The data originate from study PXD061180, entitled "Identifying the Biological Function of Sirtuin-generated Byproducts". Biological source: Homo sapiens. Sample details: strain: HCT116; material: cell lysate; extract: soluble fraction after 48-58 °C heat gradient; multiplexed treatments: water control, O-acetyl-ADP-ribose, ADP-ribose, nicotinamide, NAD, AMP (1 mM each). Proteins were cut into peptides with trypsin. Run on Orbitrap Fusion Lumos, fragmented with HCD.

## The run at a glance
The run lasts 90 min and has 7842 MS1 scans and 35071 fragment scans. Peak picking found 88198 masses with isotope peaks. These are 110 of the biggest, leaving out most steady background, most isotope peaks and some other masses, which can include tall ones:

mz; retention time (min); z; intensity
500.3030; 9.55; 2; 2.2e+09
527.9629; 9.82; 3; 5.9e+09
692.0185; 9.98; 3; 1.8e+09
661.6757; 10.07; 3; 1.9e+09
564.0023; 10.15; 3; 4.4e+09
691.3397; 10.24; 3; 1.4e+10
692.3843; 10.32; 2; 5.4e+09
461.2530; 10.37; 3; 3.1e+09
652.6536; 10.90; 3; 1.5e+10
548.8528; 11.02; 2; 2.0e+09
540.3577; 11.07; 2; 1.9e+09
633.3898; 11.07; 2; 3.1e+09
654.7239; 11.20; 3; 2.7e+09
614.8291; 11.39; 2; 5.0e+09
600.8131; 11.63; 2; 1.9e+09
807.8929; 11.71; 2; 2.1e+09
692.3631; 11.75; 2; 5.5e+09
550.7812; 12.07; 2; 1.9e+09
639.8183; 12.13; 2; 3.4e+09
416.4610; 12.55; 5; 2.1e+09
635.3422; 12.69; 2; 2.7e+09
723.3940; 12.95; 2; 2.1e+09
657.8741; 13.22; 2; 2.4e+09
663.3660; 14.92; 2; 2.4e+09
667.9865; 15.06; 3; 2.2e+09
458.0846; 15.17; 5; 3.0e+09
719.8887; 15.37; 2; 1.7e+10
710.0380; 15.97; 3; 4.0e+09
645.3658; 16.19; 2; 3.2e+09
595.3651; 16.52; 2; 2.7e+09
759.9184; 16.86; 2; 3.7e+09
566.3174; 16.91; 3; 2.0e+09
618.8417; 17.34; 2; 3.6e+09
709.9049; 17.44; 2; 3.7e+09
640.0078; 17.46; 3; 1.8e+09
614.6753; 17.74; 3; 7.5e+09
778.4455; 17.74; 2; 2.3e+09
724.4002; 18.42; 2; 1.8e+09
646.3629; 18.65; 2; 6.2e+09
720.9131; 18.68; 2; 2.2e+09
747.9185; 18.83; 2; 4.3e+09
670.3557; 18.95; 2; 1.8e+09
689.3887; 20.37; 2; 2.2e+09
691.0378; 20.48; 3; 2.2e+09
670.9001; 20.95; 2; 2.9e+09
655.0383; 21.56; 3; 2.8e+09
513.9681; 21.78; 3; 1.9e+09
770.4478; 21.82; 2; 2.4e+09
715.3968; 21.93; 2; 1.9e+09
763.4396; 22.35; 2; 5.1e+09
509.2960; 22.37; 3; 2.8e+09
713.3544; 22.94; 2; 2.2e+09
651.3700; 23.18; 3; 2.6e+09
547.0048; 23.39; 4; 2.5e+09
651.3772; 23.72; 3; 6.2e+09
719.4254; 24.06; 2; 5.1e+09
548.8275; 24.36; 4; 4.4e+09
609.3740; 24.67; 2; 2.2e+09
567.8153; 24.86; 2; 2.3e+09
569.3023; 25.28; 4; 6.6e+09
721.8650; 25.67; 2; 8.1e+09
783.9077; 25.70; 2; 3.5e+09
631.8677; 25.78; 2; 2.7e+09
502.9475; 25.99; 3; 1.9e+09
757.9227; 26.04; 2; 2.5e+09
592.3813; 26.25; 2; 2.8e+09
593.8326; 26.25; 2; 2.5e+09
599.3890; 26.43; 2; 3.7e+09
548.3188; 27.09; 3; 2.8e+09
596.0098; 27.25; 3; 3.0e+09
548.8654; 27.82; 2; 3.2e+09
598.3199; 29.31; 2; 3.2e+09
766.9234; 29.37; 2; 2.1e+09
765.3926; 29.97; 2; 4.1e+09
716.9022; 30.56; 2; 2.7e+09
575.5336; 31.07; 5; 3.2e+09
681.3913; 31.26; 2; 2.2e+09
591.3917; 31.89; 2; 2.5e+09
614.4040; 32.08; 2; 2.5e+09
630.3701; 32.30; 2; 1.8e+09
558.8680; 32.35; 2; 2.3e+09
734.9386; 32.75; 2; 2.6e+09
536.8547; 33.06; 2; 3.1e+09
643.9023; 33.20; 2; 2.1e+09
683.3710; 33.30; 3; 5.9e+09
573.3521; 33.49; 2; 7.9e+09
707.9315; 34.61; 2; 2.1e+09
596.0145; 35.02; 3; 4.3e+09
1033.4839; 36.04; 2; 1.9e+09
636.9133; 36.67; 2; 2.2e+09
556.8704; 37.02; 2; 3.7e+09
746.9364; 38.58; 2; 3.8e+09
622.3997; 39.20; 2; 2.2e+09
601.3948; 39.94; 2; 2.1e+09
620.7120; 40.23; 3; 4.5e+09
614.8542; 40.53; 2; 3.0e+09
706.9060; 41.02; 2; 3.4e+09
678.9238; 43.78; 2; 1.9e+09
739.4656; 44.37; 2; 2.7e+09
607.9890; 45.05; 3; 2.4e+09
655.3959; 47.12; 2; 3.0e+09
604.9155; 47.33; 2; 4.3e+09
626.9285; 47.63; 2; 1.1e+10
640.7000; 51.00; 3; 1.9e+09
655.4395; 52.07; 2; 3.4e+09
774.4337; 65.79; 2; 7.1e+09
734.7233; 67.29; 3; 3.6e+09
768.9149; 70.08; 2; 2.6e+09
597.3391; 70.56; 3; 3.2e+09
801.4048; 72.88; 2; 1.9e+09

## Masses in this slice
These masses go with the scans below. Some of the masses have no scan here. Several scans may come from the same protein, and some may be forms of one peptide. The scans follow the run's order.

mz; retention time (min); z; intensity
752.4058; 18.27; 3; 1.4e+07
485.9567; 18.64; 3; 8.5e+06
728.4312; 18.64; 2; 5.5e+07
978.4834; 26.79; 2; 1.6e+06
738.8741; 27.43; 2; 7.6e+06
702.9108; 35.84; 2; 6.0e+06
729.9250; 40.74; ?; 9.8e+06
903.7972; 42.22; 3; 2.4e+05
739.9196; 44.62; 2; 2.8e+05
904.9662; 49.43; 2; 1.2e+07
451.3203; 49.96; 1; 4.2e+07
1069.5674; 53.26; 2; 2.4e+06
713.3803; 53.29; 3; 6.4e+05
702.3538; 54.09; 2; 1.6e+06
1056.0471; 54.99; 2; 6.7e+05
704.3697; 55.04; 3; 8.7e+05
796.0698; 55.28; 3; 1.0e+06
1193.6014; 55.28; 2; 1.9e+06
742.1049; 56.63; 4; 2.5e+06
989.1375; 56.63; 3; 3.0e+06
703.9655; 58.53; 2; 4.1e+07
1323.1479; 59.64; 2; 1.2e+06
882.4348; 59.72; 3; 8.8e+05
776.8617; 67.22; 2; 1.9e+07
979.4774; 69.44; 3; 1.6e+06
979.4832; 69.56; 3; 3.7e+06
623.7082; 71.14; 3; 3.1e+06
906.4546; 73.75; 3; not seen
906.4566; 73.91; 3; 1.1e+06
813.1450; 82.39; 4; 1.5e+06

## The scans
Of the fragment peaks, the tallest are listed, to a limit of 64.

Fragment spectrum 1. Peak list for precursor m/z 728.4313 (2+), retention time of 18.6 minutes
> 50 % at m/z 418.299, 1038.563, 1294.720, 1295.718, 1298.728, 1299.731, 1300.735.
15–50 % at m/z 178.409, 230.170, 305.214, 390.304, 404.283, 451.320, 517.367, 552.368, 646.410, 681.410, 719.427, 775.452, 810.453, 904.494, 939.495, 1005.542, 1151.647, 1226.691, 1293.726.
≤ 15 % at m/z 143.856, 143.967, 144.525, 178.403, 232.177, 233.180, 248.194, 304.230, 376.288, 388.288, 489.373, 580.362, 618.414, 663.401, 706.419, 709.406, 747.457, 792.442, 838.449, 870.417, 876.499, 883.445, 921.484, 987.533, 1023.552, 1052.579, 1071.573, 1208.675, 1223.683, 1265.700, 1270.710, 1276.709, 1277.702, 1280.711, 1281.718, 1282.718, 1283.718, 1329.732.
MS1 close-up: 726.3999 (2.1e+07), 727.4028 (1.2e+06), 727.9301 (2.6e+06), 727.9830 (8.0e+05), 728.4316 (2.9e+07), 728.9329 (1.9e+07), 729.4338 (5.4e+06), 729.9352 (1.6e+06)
Best match: [TMTpro]-IVEEETK[TMTpro]
Conf.: 98%
Source protein: Microfibrillar-associated protein 1 (MFAP1, P55081)
Peak assignments: b(1) at 418.299; y(6) at 1038.563; y(5) at 939.495; b(2) at 517.367; y(1) at 451.320; b(5) at 904.494; y(2) at 552.368; whole tag at 305.214; b(3) at 646.410; y(4) at 810.453; b(4) at 775.452; b(6) at 1005.542; a(1) at 390.304; precursor-18^2 at 719.427; y(3) at 681.410; a(5) at 876.499; a(4) at 747.457; a(3) at 618.414; y(5)-18 at 921.484; a(2) at 489.373; b(6)-18 at 987.533; y(3)-18 at 663.401; y(4)-18 at 792.442

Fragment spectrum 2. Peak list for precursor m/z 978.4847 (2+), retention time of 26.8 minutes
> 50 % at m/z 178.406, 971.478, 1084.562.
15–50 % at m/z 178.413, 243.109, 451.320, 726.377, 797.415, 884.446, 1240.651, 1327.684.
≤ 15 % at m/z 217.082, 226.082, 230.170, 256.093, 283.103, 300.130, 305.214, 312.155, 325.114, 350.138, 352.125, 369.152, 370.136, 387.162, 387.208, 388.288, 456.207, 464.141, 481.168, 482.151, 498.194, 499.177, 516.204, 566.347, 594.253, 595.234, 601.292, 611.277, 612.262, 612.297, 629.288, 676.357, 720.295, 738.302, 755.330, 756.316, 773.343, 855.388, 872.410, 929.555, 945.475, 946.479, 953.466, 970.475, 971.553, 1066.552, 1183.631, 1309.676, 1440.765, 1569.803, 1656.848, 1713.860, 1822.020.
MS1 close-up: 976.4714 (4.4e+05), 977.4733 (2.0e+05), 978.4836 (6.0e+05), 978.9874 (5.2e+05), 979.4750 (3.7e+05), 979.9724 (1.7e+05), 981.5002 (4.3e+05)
Best match: NQGSELSGVISSAC[Carbamidomethyl]DK[TMTpro]
Conf.: 99%
Source protein: Mitotic checkpoint serine/threonine-protein kinase BUB1 (BUB1, O43683)
Peak assignments: y(6) at 971.478; y(7) at 1084.562; y(10) at 1327.684; y(9) at 1240.651; y(1) at 451.320; y(5) at 884.446; y(3) at 726.377; b(2) at 243.109; y(4) at 797.415; y(11) at 1440.765; y(2) at 566.347; b(2)-17 at 226.082; y(8) at 1183.631; b(3) at 300.130; y(14) at 1713.860; b(5)-18 at 498.194; b(4) at 387.162; b(5)-17 at 499.177; b(9)-17 at 855.388; b(6)-17 at 612.262; b(9) at 872.410; b(5) at 516.204; y(10)-18 at 1309.676; b(4)-17 at 370.136; y(12) at 1569.803; b(3)-17 at 283.103; whole tag at 305.214; b(4)-18 at 369.152; a(6) at 601.292; y(6)-18 at 953.466; b(6) at 629.288; b(6)-18 at 611.277; y(13) at 1656.848; int(SE) at 217.082; b(8)-17 at 756.316; b(8) at 773.343; y(7)-18 at 1066.552; b(8)-18 at 755.330

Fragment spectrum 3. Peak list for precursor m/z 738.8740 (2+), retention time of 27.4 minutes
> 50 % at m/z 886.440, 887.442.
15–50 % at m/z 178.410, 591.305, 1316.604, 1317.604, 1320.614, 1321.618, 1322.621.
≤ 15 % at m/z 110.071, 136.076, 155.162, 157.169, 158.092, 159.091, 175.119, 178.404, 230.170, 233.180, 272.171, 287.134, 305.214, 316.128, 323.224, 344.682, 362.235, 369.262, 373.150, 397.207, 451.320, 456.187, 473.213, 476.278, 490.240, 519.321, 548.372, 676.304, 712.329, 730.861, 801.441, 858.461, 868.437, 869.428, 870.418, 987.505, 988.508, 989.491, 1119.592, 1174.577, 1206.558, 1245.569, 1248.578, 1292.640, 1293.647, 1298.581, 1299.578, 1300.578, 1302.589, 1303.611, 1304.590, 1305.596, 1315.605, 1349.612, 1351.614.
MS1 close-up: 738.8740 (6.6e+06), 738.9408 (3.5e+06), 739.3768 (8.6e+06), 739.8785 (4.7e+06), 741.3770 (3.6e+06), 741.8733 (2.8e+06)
Best match: [TMTpro]-GNDPLGEWER
Conf.: 99%
Source protein: Mitotic checkpoint serine/threonine-protein kinase BUB1 (BUB1, O43683)
Peak assignments: y(7) at 886.440; b(3) at 591.305; y(1) at 175.119; y(3) at 490.240; b(7) isotope at 988.508; b(7) at 987.505; imm. W at 159.091; whole tag at 305.214; y(3)-17 at 473.213; y(2)-17 at 287.134; b(5) at 801.441; y(5) at 676.304; b(1) at 362.235; int(PLGEWE) at 712.329; y(7)-18 at 868.437; y(1)-17 at 158.092; b(2) at 476.278; int(GEW) at 373.150; int(PLGE) at 397.207; b(6) at 858.461

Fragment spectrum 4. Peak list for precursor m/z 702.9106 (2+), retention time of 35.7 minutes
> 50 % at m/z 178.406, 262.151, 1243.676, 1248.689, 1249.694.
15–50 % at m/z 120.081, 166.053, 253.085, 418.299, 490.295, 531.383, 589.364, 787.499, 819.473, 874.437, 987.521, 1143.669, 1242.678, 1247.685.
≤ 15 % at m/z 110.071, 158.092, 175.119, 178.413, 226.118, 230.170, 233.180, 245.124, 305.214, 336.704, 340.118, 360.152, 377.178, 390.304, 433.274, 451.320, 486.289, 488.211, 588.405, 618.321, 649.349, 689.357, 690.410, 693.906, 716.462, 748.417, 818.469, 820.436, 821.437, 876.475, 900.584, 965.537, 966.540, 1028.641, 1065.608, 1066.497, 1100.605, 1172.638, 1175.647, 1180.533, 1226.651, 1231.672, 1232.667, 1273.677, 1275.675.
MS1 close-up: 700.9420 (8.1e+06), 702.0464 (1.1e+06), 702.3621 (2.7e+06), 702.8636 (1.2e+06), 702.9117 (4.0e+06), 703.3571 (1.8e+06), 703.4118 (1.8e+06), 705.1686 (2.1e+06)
Best match: [TMTpro]-LLGQALQDSR
Conf.: 99%
Source protein: Thioredoxin reductase 1, cytoplasmic (TXNRD1, Q16881)
Peak assignments: y(2) at 262.151; b(8) at 1143.669; b(1) at 418.299; y(9) at 987.521; b(5) at 787.499; y(8) at 874.437; b(2) at 531.383; whole tag at 305.214; b(6) at 900.584; b(4) at 716.462; y(1) at 175.119; a(1) at 390.304; precursor-18^2 at 693.906; y(6) at 689.357; b(7) at 1028.641; y(2)-17 at 245.124; y(4)-17 at 488.211; y(3) at 377.178; y(3)-17 at 360.152; y(5) at 618.321; y(1)-17 at 158.092; b(3) at 588.405

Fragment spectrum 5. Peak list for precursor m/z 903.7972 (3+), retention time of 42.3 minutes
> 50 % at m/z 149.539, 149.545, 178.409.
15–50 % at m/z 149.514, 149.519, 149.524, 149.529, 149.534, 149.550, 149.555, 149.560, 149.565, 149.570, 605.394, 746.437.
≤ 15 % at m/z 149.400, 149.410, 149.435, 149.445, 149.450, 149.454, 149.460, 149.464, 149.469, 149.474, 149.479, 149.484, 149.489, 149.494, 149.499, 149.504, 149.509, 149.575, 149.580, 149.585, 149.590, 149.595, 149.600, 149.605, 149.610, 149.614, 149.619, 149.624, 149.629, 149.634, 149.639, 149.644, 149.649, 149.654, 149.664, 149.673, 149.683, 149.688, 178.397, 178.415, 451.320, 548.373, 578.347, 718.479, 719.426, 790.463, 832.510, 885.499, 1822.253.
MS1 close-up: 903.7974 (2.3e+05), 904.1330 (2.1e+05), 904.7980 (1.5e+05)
Best match: [TMTpro]-VSSPAPM[Oxidation]EGGEEEEELLGPK[TMTpro]
Conf.: 90%
Source protein: AT-rich interactive domain-containing protein 1A (ARID1A, O14497)
Peak assignments: y(3) at 605.394; b(5) at 746.437; y(2) at 548.373; y(4) at 718.479; b(3) at 578.347; y(1) at 451.320

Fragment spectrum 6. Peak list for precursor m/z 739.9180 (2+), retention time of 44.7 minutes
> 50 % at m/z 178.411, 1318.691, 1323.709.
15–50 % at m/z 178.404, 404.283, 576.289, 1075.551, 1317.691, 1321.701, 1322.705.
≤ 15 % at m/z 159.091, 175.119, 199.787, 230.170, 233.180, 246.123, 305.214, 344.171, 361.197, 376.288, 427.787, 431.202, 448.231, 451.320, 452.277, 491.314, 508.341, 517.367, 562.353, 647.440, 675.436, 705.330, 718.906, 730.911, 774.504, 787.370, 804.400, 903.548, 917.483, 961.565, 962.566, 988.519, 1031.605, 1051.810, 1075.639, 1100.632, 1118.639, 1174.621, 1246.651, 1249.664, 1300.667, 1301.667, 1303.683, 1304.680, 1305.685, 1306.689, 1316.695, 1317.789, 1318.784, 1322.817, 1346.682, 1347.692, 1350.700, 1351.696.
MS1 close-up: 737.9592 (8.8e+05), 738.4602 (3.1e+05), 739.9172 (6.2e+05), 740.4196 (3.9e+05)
Best match: [TMTpro]-VSAIVEQSWR
Conf.: 99%
Source protein: Ubiquitin-conjugating enzyme E2 A (UBE2A, P49459)
Peak assignments: y(9) at 1075.551; b(1) at 404.283; y(4) at 576.289; b(4) at 675.436; y(1) at 175.119; b(5) at 774.504; b(3) at 562.353; a(1) at 376.288; b(6) at 903.548; whole tag at 305.214; y(2)-17 at 344.171; precursor-18^2 at 730.911; y(8) at 988.519; y(6) at 804.400; b(2) at 491.314; imm. W at 159.091; y(7) at 917.483; b(8) at 1118.639; b(7) at 1031.605; y(3)-17 at 431.202; b(8)-18 at 1100.632; y(5) at 705.330; y(2) at 361.197; y(3) at 448.231; a(4) at 647.440; y(6)-17 at 787.370

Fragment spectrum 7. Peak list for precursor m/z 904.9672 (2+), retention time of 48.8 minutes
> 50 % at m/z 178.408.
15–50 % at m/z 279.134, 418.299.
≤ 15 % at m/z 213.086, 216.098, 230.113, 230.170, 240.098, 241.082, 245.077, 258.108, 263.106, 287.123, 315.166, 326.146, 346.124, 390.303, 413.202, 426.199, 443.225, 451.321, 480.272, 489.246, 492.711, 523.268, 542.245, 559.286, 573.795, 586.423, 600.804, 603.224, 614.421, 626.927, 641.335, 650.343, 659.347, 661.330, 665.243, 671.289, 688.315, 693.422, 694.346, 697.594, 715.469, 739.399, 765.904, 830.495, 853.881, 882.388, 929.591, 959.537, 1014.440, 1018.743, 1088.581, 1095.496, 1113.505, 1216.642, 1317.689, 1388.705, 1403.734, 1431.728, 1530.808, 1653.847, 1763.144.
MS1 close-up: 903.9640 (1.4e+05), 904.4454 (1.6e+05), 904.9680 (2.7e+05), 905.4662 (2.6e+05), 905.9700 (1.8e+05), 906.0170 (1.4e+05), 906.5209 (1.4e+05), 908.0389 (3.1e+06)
Best match: [TMTpro]-IPVTDEEQTNVPY
Conf.: 99%
Source protein: Thioredoxin reductase 1, cytoplasmic (TXNRD1, Q16881)
Peak assignments: y(2) at 279.134; b(1) at 418.299; b(3) at 614.421; b(6) at 959.537; b(7) at 1088.581; b(5) at 830.495; b(4) at 715.469; b(10) at 1431.728; a(1) at 390.303; int(DE) at 245.077; b(11) at 1530.808; int(EQ) at 258.108; b(9) at 1317.689; b(8) at 1216.642; int(QT) at 230.113; int(TN) at 216.098; int(TDE) at 346.124; int(EQ-18) at 240.098; a(3) at 586.423; int(PVTDEE) at 671.289; int(PVTDE) at 542.245; a(10) at 1403.734; int(PVTD) at 413.202; int(TNV) at 315.166; int(QTNV) at 443.225

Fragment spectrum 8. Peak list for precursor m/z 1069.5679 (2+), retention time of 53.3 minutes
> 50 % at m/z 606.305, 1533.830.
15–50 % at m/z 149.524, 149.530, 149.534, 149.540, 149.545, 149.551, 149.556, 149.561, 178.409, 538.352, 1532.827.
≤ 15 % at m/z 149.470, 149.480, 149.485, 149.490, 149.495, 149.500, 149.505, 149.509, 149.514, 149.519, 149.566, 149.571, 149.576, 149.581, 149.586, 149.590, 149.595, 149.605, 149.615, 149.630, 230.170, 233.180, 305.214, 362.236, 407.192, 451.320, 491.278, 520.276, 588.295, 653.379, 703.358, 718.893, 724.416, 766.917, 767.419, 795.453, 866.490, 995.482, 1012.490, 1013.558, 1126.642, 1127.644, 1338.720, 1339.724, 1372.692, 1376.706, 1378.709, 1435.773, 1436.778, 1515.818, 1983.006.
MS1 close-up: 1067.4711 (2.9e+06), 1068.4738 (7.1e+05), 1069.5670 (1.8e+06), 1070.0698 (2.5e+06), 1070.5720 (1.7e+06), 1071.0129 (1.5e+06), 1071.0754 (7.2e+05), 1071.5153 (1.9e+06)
Best match: [TMTpro]-GEDPPPDIFAAADSK[TMTpro]
Conf.: 99%
Source protein: AT-rich interactive domain-containing protein 1A (ARID1A, O14497)
Peak assignments: b(3) at 606.305; y(12) at 1532.827; y(2) at 538.352; y(4) at 724.416; y(5) at 795.453; y(1) at 451.320; y(11) at 1435.773; y(8) isotope at 1127.644; y(7) at 1013.558; b(2) at 491.278; y(3) at 653.379; y(8) at 1126.642; y(6) at 866.490; y(10) at 1338.720; b(4) at 703.358; b(7) at 1012.490; whole tag at 305.214; b(1) at 362.236; y(12)^2 at 766.917; b(3)-18 at 588.295; int(PPPDI) at 520.276; int(DPPP) at 407.192

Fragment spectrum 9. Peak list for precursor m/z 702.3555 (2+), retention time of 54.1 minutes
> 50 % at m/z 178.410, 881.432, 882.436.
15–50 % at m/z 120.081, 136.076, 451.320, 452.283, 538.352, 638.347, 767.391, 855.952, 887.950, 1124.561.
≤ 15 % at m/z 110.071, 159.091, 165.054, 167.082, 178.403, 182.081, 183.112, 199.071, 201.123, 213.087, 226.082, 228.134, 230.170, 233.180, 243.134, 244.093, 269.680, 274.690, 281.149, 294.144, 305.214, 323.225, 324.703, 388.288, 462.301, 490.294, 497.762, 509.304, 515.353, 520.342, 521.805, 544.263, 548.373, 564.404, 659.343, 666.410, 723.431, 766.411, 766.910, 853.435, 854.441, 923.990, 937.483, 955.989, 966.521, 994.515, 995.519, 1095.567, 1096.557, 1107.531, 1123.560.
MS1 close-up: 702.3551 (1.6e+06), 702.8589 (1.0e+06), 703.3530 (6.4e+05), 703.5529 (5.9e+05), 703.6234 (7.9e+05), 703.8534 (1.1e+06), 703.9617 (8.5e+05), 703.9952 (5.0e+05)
Best match: [TMTpro]-FGEENIEVY
Conf.: 99%
Source protein: Thioredoxin reductase 1, cytoplasmic (TXNRD1, Q16881)
Peak assignments: b(5) at 881.432; imm. Y at 136.076; b(4) at 767.391; imm. F at 120.081; b(3) at 638.347; b(1) at 452.283; y(1) at 182.081; whole tag at 305.214; b(7) at 1123.560; b(2) at 509.304; y(2) at 281.149; b(6) at 994.515; a(6) at 966.521; a(5) at 853.435; a(7) at 1095.567

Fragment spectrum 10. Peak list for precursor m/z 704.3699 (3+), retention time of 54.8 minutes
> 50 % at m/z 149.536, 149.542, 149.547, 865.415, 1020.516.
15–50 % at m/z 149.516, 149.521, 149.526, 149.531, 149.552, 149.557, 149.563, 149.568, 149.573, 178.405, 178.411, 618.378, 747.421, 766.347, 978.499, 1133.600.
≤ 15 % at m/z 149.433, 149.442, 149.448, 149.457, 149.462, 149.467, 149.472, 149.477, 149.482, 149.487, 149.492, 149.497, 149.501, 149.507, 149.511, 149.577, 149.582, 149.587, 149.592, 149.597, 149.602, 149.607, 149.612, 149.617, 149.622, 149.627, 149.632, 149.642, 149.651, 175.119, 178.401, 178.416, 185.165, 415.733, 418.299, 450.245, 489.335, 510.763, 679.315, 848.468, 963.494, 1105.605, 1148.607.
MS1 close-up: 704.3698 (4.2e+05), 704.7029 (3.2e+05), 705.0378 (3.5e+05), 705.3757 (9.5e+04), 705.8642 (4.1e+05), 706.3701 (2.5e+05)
Best match: [TMTpro]-LAEETDGIIVSNDQFR
Conf.: 99%
Source protein: Protein KHNYN (KHNYN, O15037)
Peak assignments: b(7) at 1020.516; y(7) at 865.415; y(8) at 978.499; y(6) at 766.347; b(3) at 618.378; b(4) at 747.421; b(8) at 1133.600; y(3) at 450.245; b(2) at 489.335; b(6) at 963.494; b(1) at 418.299; y(5) at 679.315; y(10) at 1148.607; b(5) at 848.468; y(1) at 175.119; a(8) at 1105.605

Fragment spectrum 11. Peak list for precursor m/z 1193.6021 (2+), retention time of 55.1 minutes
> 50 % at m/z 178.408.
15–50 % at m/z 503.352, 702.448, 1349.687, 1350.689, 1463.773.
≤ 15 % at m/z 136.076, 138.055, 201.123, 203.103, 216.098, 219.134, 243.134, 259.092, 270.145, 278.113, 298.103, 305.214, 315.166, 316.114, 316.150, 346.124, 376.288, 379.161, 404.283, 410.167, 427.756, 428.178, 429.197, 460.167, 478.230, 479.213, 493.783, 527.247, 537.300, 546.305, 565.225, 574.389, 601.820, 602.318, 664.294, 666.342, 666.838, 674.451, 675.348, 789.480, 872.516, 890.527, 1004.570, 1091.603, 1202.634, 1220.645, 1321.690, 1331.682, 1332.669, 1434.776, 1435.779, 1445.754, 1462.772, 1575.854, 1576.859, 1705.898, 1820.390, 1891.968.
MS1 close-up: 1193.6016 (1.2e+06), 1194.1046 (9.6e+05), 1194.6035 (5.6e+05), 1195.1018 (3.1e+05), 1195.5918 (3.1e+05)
Best match: [TMTpro]-VVAQSTNSEEIIEGEYNTV
Conf.: 99%
Source protein: Thioredoxin reductase 1, cytoplasmic (TXNRD1, Q16881)
Peak assignments: b(10) isotope at 1350.689; b(10) at 1349.687; b(4) at 702.448; b(11) isotope at 1463.773; b(2) at 503.352; b(11) at 1462.772; b(1) at 404.283; b(3) at 574.389; imm. Y at 136.076; b(5) at 789.480; int(YN) at 278.113; b(7) at 1004.570; int(QS) at 216.098; b(6) at 890.527; y(3)-18 at 315.166; b(12) isotope at 1576.859; b(9) at 1220.645; y(2)-18 at 201.123; y(3)-17 at 316.150; b(12) at 1575.854; b(8) at 1091.603; int(YNT) at 379.161; a(1) at 376.288; b(10)-17 at 1332.669; y(2) at 219.134; int(EGE) at 316.114; a(11) isotope at 1435.779; b(6)-18 at 872.516; int(EI) at 243.134; b(11)-17 at 1445.754; y(4)-18 at 478.230; a(10) at 1321.690; int(EGE-18) at 298.103; whole tag at 305.214; y(4)-17 at 479.213; int(SEE) at 346.124; a(11) at 1434.776; int(EE) at 259.092; a(4) at 674.451; b(9)-18 at 1202.634; int(IEGE) at 429.197; b(10)-18 at 1331.682; int(NSEE) at 460.167; y(6)-18 at 664.294

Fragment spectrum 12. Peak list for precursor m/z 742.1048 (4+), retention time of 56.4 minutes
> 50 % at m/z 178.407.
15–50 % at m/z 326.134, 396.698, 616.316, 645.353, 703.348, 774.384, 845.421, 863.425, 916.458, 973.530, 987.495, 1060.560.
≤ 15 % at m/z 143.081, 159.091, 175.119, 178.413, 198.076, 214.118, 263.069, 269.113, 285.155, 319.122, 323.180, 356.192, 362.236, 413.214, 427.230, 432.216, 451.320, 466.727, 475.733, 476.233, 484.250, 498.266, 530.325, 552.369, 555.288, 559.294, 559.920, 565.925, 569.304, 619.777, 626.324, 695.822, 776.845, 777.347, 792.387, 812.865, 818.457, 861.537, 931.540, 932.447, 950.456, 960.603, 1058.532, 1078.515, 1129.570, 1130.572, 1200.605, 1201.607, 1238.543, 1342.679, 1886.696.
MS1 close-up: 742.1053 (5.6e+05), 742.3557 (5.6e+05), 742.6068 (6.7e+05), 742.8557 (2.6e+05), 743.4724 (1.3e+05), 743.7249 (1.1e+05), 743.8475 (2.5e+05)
Best match: [TMTpro]-GPADM[Oxidation]ASQC[Carbamidomethyl]WGAAAAAAAAAAASGGAQQR
Conf.: 99%
Source protein: AT-rich interactive domain-containing protein 1A (ARID1A, O14497)
Peak assignments: y(8) at 774.384; y(7) at 703.348; b(4) at 645.353; y(6) at 616.316; y(9) at 845.421; y(10) at 916.458; b(6) at 863.425; y(11) at 987.495; b(3) at 530.325; b(5) at 792.387; b(7) at 950.456; y(5) at 559.294; imm. W at 159.091; y(12) at 1058.532; b(8) at 1078.515; b(1) at 362.236; y(13) isotope at 1130.572; int(DM[Oxidation]) at 263.069; int(AAA) at 214.118; y(13) at 1129.570; int(AAAA) at 285.155; int(AA) at 143.081; y(14) isotope at 1201.607; y(1) at 175.119; b(7)-18 at 932.447; y(14) at 1200.605; b(9) at 1238.543; y(16) at 1342.679

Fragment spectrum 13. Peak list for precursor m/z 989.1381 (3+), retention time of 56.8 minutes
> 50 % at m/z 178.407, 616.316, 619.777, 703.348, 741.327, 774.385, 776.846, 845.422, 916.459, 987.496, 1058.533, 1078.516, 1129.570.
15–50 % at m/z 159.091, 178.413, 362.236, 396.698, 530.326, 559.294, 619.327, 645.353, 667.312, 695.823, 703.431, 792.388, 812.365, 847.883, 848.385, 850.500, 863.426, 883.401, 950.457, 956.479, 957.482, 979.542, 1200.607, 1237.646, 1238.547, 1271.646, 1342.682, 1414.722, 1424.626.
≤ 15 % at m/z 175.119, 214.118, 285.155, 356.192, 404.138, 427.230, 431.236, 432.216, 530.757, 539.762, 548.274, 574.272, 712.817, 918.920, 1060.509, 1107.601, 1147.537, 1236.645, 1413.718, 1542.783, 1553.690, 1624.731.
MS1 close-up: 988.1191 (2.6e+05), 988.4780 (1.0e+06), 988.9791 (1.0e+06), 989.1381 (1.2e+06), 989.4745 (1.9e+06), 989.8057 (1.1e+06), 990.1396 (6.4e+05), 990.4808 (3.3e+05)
The same neutral mass as scan 12, at another charge and at about the same time. Shared peaks include scan 12's y(8), y(9), y(10), y(11), y(12), y(13), y(14) and y(16).
Best match: [TMTpro]-GPADM[Oxidation]ASQC[Carbamidomethyl]WGAAAAAAAAAAASGGAQQR
Conf.: 99%
Source protein: AT-rich interactive domain-containing protein 1A (ARID1A, O14497)
Peak assignments: y(10) at 916.459; y(11) at 987.496; y(9) at 845.422; y(8) at 774.385; y(12) at 1058.533; y(7) at 703.348; y(13) at 1129.570; b(8) at 1078.516; y(6) at 616.316; y(14) at 1200.607; y(15) at 1271.646; b(6) at 863.426; b(9) at 1238.547; b(7) at 950.457; y(16) at 1342.682; b(4) at 645.353; imm. W at 159.091; y(5) at 559.294; b(3) at 530.326; b(5) at 792.388; b(1) at 362.236; y(17) isotope at 1414.722; b(10) at 1424.626; int(AAAA) at 285.155; y(1) at 175.119; y(17) at 1413.718; b(8)-18 at 1060.509; y(3) at 431.236; int(C[Carbamidomethyl]WG) at 404.138; int(AAA) at 214.118

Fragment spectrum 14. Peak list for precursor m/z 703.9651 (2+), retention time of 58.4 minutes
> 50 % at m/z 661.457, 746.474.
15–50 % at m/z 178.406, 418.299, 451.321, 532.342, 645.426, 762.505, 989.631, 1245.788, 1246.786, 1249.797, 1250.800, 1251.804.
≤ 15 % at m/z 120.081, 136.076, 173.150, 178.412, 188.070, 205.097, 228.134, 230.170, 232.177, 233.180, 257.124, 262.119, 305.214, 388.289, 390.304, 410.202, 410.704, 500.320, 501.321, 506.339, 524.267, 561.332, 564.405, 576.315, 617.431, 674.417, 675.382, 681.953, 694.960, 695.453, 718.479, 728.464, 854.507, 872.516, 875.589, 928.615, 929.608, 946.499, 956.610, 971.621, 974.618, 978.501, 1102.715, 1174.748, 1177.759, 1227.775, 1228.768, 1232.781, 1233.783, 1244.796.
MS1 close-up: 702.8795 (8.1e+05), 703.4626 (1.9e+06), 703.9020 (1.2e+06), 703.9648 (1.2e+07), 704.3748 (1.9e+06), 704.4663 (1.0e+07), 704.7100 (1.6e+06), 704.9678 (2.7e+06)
Best match: [TMTpro]-INLTPLK[TMTpro]
Conf.: 99%
Source protein: Chromatin assembly factor 1 subunit B (CHAF1B, Q13112)
Peak assignments: y(3) at 661.457; b(4) at 746.474; y(1) at 451.321; b(1) at 418.299; b(3) at 645.426; y(4) at 762.505; b(2) at 532.342; y(6) at 989.631; a(1) at 390.304; whole tag at 305.214; precursor-17^2 at 695.453; b(6) at 956.610; a(3) at 617.431; b(4)-18 at 728.464; y(5) at 875.589; a(4) at 718.479; y(2) at 564.405; precursor-18^2 at 694.960; int(NL) at 228.134; a(6) at 928.615; y(6)-18 at 971.621

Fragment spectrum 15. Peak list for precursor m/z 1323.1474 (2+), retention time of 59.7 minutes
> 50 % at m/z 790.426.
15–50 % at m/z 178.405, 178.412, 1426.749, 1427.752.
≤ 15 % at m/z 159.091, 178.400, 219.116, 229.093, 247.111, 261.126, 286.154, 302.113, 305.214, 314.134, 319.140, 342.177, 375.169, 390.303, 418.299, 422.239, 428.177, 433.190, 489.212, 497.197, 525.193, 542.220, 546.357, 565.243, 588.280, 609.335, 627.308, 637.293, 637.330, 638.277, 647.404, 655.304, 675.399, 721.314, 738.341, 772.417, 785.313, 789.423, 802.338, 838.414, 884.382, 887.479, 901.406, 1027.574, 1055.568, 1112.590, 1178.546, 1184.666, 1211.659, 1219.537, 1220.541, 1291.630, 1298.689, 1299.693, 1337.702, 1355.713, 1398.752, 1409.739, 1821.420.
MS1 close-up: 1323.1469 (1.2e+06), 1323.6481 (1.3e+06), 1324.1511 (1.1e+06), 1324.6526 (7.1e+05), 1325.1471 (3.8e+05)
Best match: [TMTpro]-LQEDPPAGVSGAPSENNIM[Oxidation]VWN
Conf.: 99%
Source protein: Ubiquitin-conjugating enzyme E2 A (UBE2A, P49459)
Peak assignments: b(4) at 790.426; b(12) isotope at 1427.752; b(12) at 1426.749; b(1) at 418.299; b(9) at 1211.659; int(PSENNI) at 655.304; b(3) at 675.399; b(7) at 1055.568; y(2) at 319.140; b(2) at 546.357; b(8) at 1112.590; int(PSENN) at 542.220; y(2)-17 at 302.113; b(11) at 1355.713; b(5) at 887.479; int(M[Oxidation]V-28) at 219.116; int(M[Oxidation]VW) at 433.190; imm. W at 159.091; a(12) at 1398.752; b(10) isotope at 1299.693; int(NNIM[Oxidation]) at 489.212; int(M[Oxidation]V) at 247.111; int(PSEN) at 428.177; b(10) at 1298.689; int(VW) at 286.154; a(1) at 390.303; int(NIM[Oxidation]) at 375.169; b(4)-18 at 772.417; int(IM[Oxidation]) at 261.126; whole tag at 305.214; int(PPAGV) at 422.239; int(NN) at 229.093; y(4) at 565.243; a(3) at 647.404; b(11)-18 at 1337.702; y(10) isotope at 1220.541; a(7) at 1027.574; int(NNI) at 342.177; y(10) at 1219.537; int(PSE) at 314.134

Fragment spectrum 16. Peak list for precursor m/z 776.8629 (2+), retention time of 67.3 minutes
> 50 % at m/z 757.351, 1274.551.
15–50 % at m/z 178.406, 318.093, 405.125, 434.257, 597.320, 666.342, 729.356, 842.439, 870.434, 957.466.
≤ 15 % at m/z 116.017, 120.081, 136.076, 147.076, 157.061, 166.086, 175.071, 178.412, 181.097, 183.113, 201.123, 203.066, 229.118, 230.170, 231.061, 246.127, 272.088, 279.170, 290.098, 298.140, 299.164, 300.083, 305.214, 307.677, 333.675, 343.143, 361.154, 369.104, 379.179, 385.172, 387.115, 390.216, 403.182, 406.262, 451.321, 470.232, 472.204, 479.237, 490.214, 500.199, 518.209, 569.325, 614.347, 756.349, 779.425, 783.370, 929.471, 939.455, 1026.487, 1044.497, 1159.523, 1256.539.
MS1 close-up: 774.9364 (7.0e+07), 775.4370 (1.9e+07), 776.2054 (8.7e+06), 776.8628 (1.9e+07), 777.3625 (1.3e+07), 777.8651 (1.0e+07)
Best match: [TMTpro]-EYC[Carbamidomethyl]ISSDDLF
Conf.: 99%
Source protein: Thioredoxin reductase 1, cytoplasmic (TXNRD1, Q16881)
Peak assignments: b(3) at 757.351; b(8) at 1274.551; b(4) at 870.434; b(2) at 597.320; b(1) at 434.257; int(SSDD) at 405.125; b(5) at 957.466; int(SDD) at 318.093; a(3) at 729.356; a(4) at 842.439; int(IS) at 201.123; int(SS) at 175.071; int(SSD-18) at 272.088; y(2) at 279.170; b(7) at 1159.523; int(SD) at 203.066; int(SSD) at 290.098; b(5)-18 at 939.455; imm. Y at 136.076; imm. F at 120.081; y(1) at 166.086; int(SS-28) at 147.076; int(SS-18) at 157.061; whole tag at 305.214; b(8)-18 at 1256.539; int(SDD-18) at 300.083; a(2) at 569.325; a(1) at 406.262; b(6)-18 at 1026.487; int(DD) at 231.061; b(6) at 1044.497; int(ISSD) at 403.182; a(5) at 929.471; int(DL) at 229.118; int(C[Carbamidomethyl]IS-18) at 343.143; int(IS-18) at 183.113; int(C[Carbamidomethyl]IS) at 361.154

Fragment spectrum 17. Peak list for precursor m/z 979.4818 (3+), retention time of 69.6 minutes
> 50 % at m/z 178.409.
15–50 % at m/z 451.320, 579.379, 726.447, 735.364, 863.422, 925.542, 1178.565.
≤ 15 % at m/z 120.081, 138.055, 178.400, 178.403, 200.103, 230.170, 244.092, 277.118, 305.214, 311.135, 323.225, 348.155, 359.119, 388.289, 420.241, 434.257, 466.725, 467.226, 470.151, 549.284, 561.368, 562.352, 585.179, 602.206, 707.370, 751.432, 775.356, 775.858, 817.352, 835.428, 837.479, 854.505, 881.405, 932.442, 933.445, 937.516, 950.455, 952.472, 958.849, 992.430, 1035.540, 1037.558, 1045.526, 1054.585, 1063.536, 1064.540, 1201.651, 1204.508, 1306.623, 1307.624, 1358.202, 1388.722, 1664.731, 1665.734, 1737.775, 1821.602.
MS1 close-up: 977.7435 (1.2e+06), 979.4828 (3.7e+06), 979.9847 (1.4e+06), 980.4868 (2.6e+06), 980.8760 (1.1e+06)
Best match: [TMTpro]-DEWQSLDQNEDAFEAQFQK[TMTpro]
Conf.: 99%
Source protein: Mitotic checkpoint serine/threonine-protein kinase BUB1 (BUB1, O43683)
Peak assignments: y(1) at 451.320; y(3) at 726.447; b(4) at 863.422; y(2) at 579.379; y(5) at 925.542; b(3) at 735.364; b(7) at 1178.565; y(4) at 854.505; b(6) isotope at 1064.540; b(2) at 549.284; b(5) at 950.455; b(6) at 1063.536; y(2)-17 at 562.352; b(8) isotope at 1307.624; imm. F at 120.081; b(6)-18 at 1045.526; b(1) at 420.241; y(6) at 1054.585; int(FE) at 277.118; int(DQ) at 244.092; b(8) at 1306.623; y(4)-17 at 837.479; b(5)-18 isotope at 933.445; whole tag at 305.214; b(5)-18 at 932.442; y(7) at 1201.651; int(NED) at 359.119; b(11) isotope at 1665.734; a(6) at 1035.540; int(AQ) at 200.103; a(3) at 707.370; a(4) at 835.428; b(11) at 1664.731; int(AFE) at 348.155; y(6)-17 at 1037.558; y(2)-18 at 561.368

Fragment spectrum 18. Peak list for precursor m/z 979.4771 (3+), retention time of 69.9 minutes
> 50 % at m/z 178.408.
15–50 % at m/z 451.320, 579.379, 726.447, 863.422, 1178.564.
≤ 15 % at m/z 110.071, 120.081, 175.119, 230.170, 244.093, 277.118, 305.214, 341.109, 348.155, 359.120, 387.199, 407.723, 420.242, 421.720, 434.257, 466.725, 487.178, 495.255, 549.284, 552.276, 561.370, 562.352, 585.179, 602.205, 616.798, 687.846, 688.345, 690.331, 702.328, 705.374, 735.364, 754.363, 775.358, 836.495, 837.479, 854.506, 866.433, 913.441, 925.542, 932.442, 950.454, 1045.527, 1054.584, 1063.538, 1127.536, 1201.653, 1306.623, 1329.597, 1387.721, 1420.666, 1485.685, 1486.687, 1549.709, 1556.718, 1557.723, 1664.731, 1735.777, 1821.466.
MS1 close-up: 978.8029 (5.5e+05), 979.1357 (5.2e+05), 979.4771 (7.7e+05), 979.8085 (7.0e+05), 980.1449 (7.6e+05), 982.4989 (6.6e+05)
Same precursor as scan 17 and at about the same time. Recurring here: that scan's b(11), y(1), y(2), y(3), y(4), y(5), y(6) and y(7).
Best match: [TMTpro]-DEWQSLDQNEDAFEAQFQK[TMTpro]
Conf.: 99%
Source protein: Mitotic checkpoint serine/threonine-protein kinase BUB1 (BUB1, O43683)
Peak assignments: y(1) at 451.320; y(3) at 726.447; b(4) at 863.422; y(2) at 579.379; b(7) at 1178.564; b(6) at 1063.538; y(5) at 925.542; b(8) at 1306.623; b(3) at 735.364; b(5) at 950.454; b(2) at 549.284; y(4) at 854.506; b(6)-18 at 1045.527; b(1) at 420.242; y(6) at 1054.584; int(DQ) at 244.093; y(2)-17 at 562.352; b(5)-18 at 932.442; imm. F at 120.081; y(7) at 1201.653; whole tag at 305.214; int(FE) at 277.118; int(NED) at 359.120; b(11) at 1664.731; b(9) at 1420.666; b(10) at 1549.709; y(4)-17 at 837.479; y(9) at 1387.721; b(12) at 1735.777; y(4)-18 at 836.495; int(AFE) at 348.155; y(2)-18 at 561.370; int(NED-18) at 341.109; int(DQNE) at 487.178

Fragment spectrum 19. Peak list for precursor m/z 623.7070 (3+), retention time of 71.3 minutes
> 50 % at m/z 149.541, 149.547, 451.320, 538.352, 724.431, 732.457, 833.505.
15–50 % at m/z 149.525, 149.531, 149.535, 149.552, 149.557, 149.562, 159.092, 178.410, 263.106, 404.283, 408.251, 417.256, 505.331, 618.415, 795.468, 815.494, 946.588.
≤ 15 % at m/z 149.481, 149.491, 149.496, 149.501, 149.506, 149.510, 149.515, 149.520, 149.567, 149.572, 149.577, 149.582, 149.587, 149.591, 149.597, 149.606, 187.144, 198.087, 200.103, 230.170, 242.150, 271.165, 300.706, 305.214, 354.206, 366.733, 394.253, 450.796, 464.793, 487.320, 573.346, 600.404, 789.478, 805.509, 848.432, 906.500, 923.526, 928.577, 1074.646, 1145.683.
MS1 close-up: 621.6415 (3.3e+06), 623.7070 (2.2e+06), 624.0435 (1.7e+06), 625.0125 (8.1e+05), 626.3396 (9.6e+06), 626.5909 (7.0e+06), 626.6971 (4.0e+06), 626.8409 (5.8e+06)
Best match: [TMTpro]-VTLNTLQAWSK[TMTpro]
Conf.: 99%
Source protein: Chromatin assembly factor 1 subunit B (CHAF1B, Q13112)
Peak assignments: y(2) at 538.352; b(5) at 833.505; y(3) at 724.431; b(4) at 732.457; y(1) at 451.320; b(3) at 618.415; b(5)-18 at 815.494; imm. W at 159.092; y(4) at 795.468; b(6) at 946.588; b(2) at 505.331; b(1) at 404.283; y(5) at 923.526; b(7) at 1074.646; b(8) at 1145.683; y(3)-17^2 at 354.206; b(6)-18 at 928.577; b(2)-18 at 487.320; y(5)-17 at 906.500; whole tag at 305.214; int(LQ) at 242.150; b(3)-18 at 600.404; int(QA) at 200.103; a(5) at 805.509

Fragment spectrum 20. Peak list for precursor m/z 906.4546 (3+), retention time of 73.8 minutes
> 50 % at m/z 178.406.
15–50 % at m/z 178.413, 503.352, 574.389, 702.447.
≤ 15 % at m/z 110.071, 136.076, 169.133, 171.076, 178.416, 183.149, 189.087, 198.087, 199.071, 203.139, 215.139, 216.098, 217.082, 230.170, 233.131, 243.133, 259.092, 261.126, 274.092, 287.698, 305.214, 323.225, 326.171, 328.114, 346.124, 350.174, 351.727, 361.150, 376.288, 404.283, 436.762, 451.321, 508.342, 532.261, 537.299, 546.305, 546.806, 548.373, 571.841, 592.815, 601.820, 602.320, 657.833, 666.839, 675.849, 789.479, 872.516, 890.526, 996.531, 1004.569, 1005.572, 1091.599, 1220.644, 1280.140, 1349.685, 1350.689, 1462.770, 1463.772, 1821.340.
Compared with scan 11, this peptide measures about 331.15 Da heavier. The peaks in common include scan 11's b(4), b(5), b(6), b(7), b(8), b(9), b(10) and b(11).
Best match: [TMTpro]-VVAQSTNSEEIIEGEYNTVM[Oxidation]LA
Conf.: 99%
Source protein: Thioredoxin reductase 1, cytoplasmic (TXNRD1, Q16881)
Peak assignments: b(4) at 702.447; b(3) at 574.389; b(2) at 503.352; b(1) at 404.283; b(5) at 789.479; b(7) isotope at 1005.572; b(7) at 1004.569; imm. Y at 136.076; b(6) at 890.526; y(3) at 350.174; b(10) at 1349.685; int(SEE) at 346.124; b(8) at 1091.599; y(2) at 203.139; b(11) isotope at 1463.772; whole tag at 305.214; b(6)-18 at 872.516; b(11) at 1462.770; b(9) at 1220.644; int(SEE-18) at 328.114; a(1) at 376.288

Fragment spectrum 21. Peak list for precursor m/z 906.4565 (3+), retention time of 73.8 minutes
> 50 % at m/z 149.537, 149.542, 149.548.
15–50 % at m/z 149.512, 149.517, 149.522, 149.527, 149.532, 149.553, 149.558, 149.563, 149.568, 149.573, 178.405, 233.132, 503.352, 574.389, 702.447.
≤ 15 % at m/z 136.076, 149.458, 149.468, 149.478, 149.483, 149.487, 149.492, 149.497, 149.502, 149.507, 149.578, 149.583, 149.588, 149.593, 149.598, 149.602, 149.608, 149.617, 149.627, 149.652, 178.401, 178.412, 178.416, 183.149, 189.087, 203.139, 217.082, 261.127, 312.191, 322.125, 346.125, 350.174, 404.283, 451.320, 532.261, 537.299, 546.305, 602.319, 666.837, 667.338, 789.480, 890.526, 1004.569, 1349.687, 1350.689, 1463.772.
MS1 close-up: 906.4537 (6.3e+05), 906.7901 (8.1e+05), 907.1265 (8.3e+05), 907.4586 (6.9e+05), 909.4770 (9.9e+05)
Same precursor as scan 20 and at about the same time. The peaks in common include scan 20's b(3), b(4), b(5), b(6), b(7), b(10), y(2) and y(3).
Best match: [TMTpro]-VVAQSTNSEEIIEGEYNTVM[Oxidation]LA
Conf.: 90%
Source protein: Thioredoxin reductase 1, cytoplasmic (TXNRD1, Q16881)
Peak assignments: b(4) at 702.447; b(3) at 574.389; b(2) at 503.352; b(1) at 404.283; b(5) at 789.480; b(10) at 1349.687; b(10) isotope at 1350.689; b(6) at 890.526; b(7) at 1004.569; y(3) at 350.174; imm. Y at 136.076; y(2) at 203.139

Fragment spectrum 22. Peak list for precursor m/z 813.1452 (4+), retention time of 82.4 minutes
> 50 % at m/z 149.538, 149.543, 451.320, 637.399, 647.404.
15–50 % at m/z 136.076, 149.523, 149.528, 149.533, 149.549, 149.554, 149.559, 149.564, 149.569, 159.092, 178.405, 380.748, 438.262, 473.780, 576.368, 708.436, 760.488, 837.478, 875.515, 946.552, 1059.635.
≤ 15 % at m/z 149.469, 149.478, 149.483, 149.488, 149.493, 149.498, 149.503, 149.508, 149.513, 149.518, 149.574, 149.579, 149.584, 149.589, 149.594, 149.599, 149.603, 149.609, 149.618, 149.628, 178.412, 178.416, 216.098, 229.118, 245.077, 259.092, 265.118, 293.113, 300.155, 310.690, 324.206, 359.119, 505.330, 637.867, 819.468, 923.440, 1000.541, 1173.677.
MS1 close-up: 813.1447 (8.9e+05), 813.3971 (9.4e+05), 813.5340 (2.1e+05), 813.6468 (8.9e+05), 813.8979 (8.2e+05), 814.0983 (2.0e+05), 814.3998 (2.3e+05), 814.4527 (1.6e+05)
Best match: [TMTpro]-SLAALDALNTDDENDEEEYEAWK[TMTpro]
Conf.: 99%
Source protein: Microfibrillar-associated protein 1 (MFAP1, P55081)
Peak assignments: y(1) at 451.320; y(2) at 637.399; b(4) at 647.404; b(7) at 946.552; y(3) at 708.436; b(6) at 875.515; b(8) at 1059.635; b(3) at 576.368; imm. Y at 136.076; imm. W at 159.092; y(4) at 837.478; b(5) at 760.488; int(EY) at 293.113; int(ALD) at 300.155; int(LD) at 229.118; b(2) at 505.330; y(5) at 1000.541; y(2)-17^2 at 310.690; int(EE) at 259.092; b(9) at 1173.677; int(NT) at 216.098; int(EY-28) at 265.118; int(DE) at 245.077; y(4)-18 at 819.468; int(DEN) at 359.119

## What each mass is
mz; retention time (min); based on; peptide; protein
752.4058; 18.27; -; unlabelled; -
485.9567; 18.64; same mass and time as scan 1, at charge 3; [TMTpro]-IVEEETK[TMTpro]; MFAP1
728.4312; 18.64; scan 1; [TMTpro]-IVEEETK[TMTpro]; MFAP1
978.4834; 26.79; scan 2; NQGSELSGVISSAC[Carbamidomethyl]DK[TMTpro]; BUB1
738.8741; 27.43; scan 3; [TMTpro]-GNDPLGEWER; BUB1
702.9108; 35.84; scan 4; [TMTpro]-LLGQALQDSR; TXNRD1
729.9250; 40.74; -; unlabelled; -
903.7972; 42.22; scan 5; [TMTpro]-VSSPAPM[Oxidation]EGGEEEEELLGPK[TMTpro]; ARID1A
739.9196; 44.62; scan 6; [TMTpro]-VSAIVEQSWR; UBE2A
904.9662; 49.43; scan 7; [TMTpro]-IPVTDEEQTNVPY; TXNRD1
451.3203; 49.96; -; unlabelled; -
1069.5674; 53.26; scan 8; [TMTpro]-GEDPPPDIFAAADSK[TMTpro]; ARID1A
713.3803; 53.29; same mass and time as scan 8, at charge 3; [TMTpro]-GEDPPPDIFAAADSK[TMTpro]; ARID1A
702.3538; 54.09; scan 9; [TMTpro]-FGEENIEVY; TXNRD1
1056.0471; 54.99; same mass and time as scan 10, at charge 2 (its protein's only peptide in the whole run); [TMTpro]-LAEETDGIIVSNDQFR; KHNYN (rests on one peptide)
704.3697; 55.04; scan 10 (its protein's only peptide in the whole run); [TMTpro]-LAEETDGIIVSNDQFR; KHNYN (rests on one peptide)
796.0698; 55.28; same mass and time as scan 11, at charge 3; [TMTpro]-VVAQSTNSEEIIEGEYNTV; TXNRD1
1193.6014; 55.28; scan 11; [TMTpro]-VVAQSTNSEEIIEGEYNTV; TXNRD1
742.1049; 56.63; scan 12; [TMTpro]-GPADM[Oxidation]ASQC[Carbamidomethyl]WGAAAAAAAAAAASGGAQQR; ARID1A
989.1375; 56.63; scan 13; [TMTpro]-GPADM[Oxidation]ASQC[Carbamidomethyl]WGAAAAAAAAAAASGGAQQR; ARID1A
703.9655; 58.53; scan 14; [TMTpro]-INLTPLK[TMTpro]; CHAF1B
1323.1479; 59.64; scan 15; [TMTpro]-LQEDPPAGVSGAPSENNIM[Oxidation]VWN; UBE2A
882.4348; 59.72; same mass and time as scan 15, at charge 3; [TMTpro]-LQEDPPAGVSGAPSENNIM[Oxidation]VWN; UBE2A
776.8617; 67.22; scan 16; [TMTpro]-EYC[Carbamidomethyl]ISSDDLF; TXNRD1
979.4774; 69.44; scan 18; [TMTpro]-DEWQSLDQNEDAFEAQFQK[TMTpro]; BUB1
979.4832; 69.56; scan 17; [TMTpro]-DEWQSLDQNEDAFEAQFQK[TMTpro]; BUB1
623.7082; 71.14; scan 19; [TMTpro]-VTLNTLQAWSK[TMTpro]; CHAF1B
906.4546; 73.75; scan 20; [TMTpro]-VVAQSTNSEEIIEGEYNTVM[Oxidation]LA; TXNRD1
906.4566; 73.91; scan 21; [TMTpro]-VVAQSTNSEEIIEGEYNTVM[Oxidation]LA; TXNRD1
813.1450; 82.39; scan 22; [TMTpro]-SLAALDALNTDDENDEEEYEAWK[TMTpro]; MFAP1

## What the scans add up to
- Scans 1 and 22: 2 peptides of Microfibrillar-associated protein 1 (MFAP1, P55081). These scans cover residues 243-249 and 258-280 of its 439 residues.
- Scans 2, 3, 17 and 18: 3 peptides of Mitotic checkpoint serine/threonine-protein kinase BUB1 (BUB1, O43683). These scans cover residues 20-29, 188-203 and 488-506 of its 1085 residues.
- Scans 4, 7, 9, 11, 16, 20 and 21: 6 peptides of Thioredoxin reductase 1, cytoplasmic (TXNRD1, Q16881). These scans cover residues 225-234, 325-334, 419-440, 466-478 and 544-552 of its 649 residues.
- Scans 5, 8, 12 and 13: 3 peptides of AT-rich interactive domain-containing protein 1A (ARID1A, O14497). These scans cover residues 328-356, 1110-1124 and 1753-1772 of its 2285 residues.
- Scans 6 and 15: 2 peptides of Ubiquitin-conjugating enzyme E2 A (UBE2A, P49459). These scans cover residues 16-37 and 141-150 of its 152 residues.
- Scans 14 and 19: 2 peptides of Chromatin assembly factor 1 subunit B (CHAF1B, Q13112). These scans cover residues 484-494 and 500-506 of its 559 residues.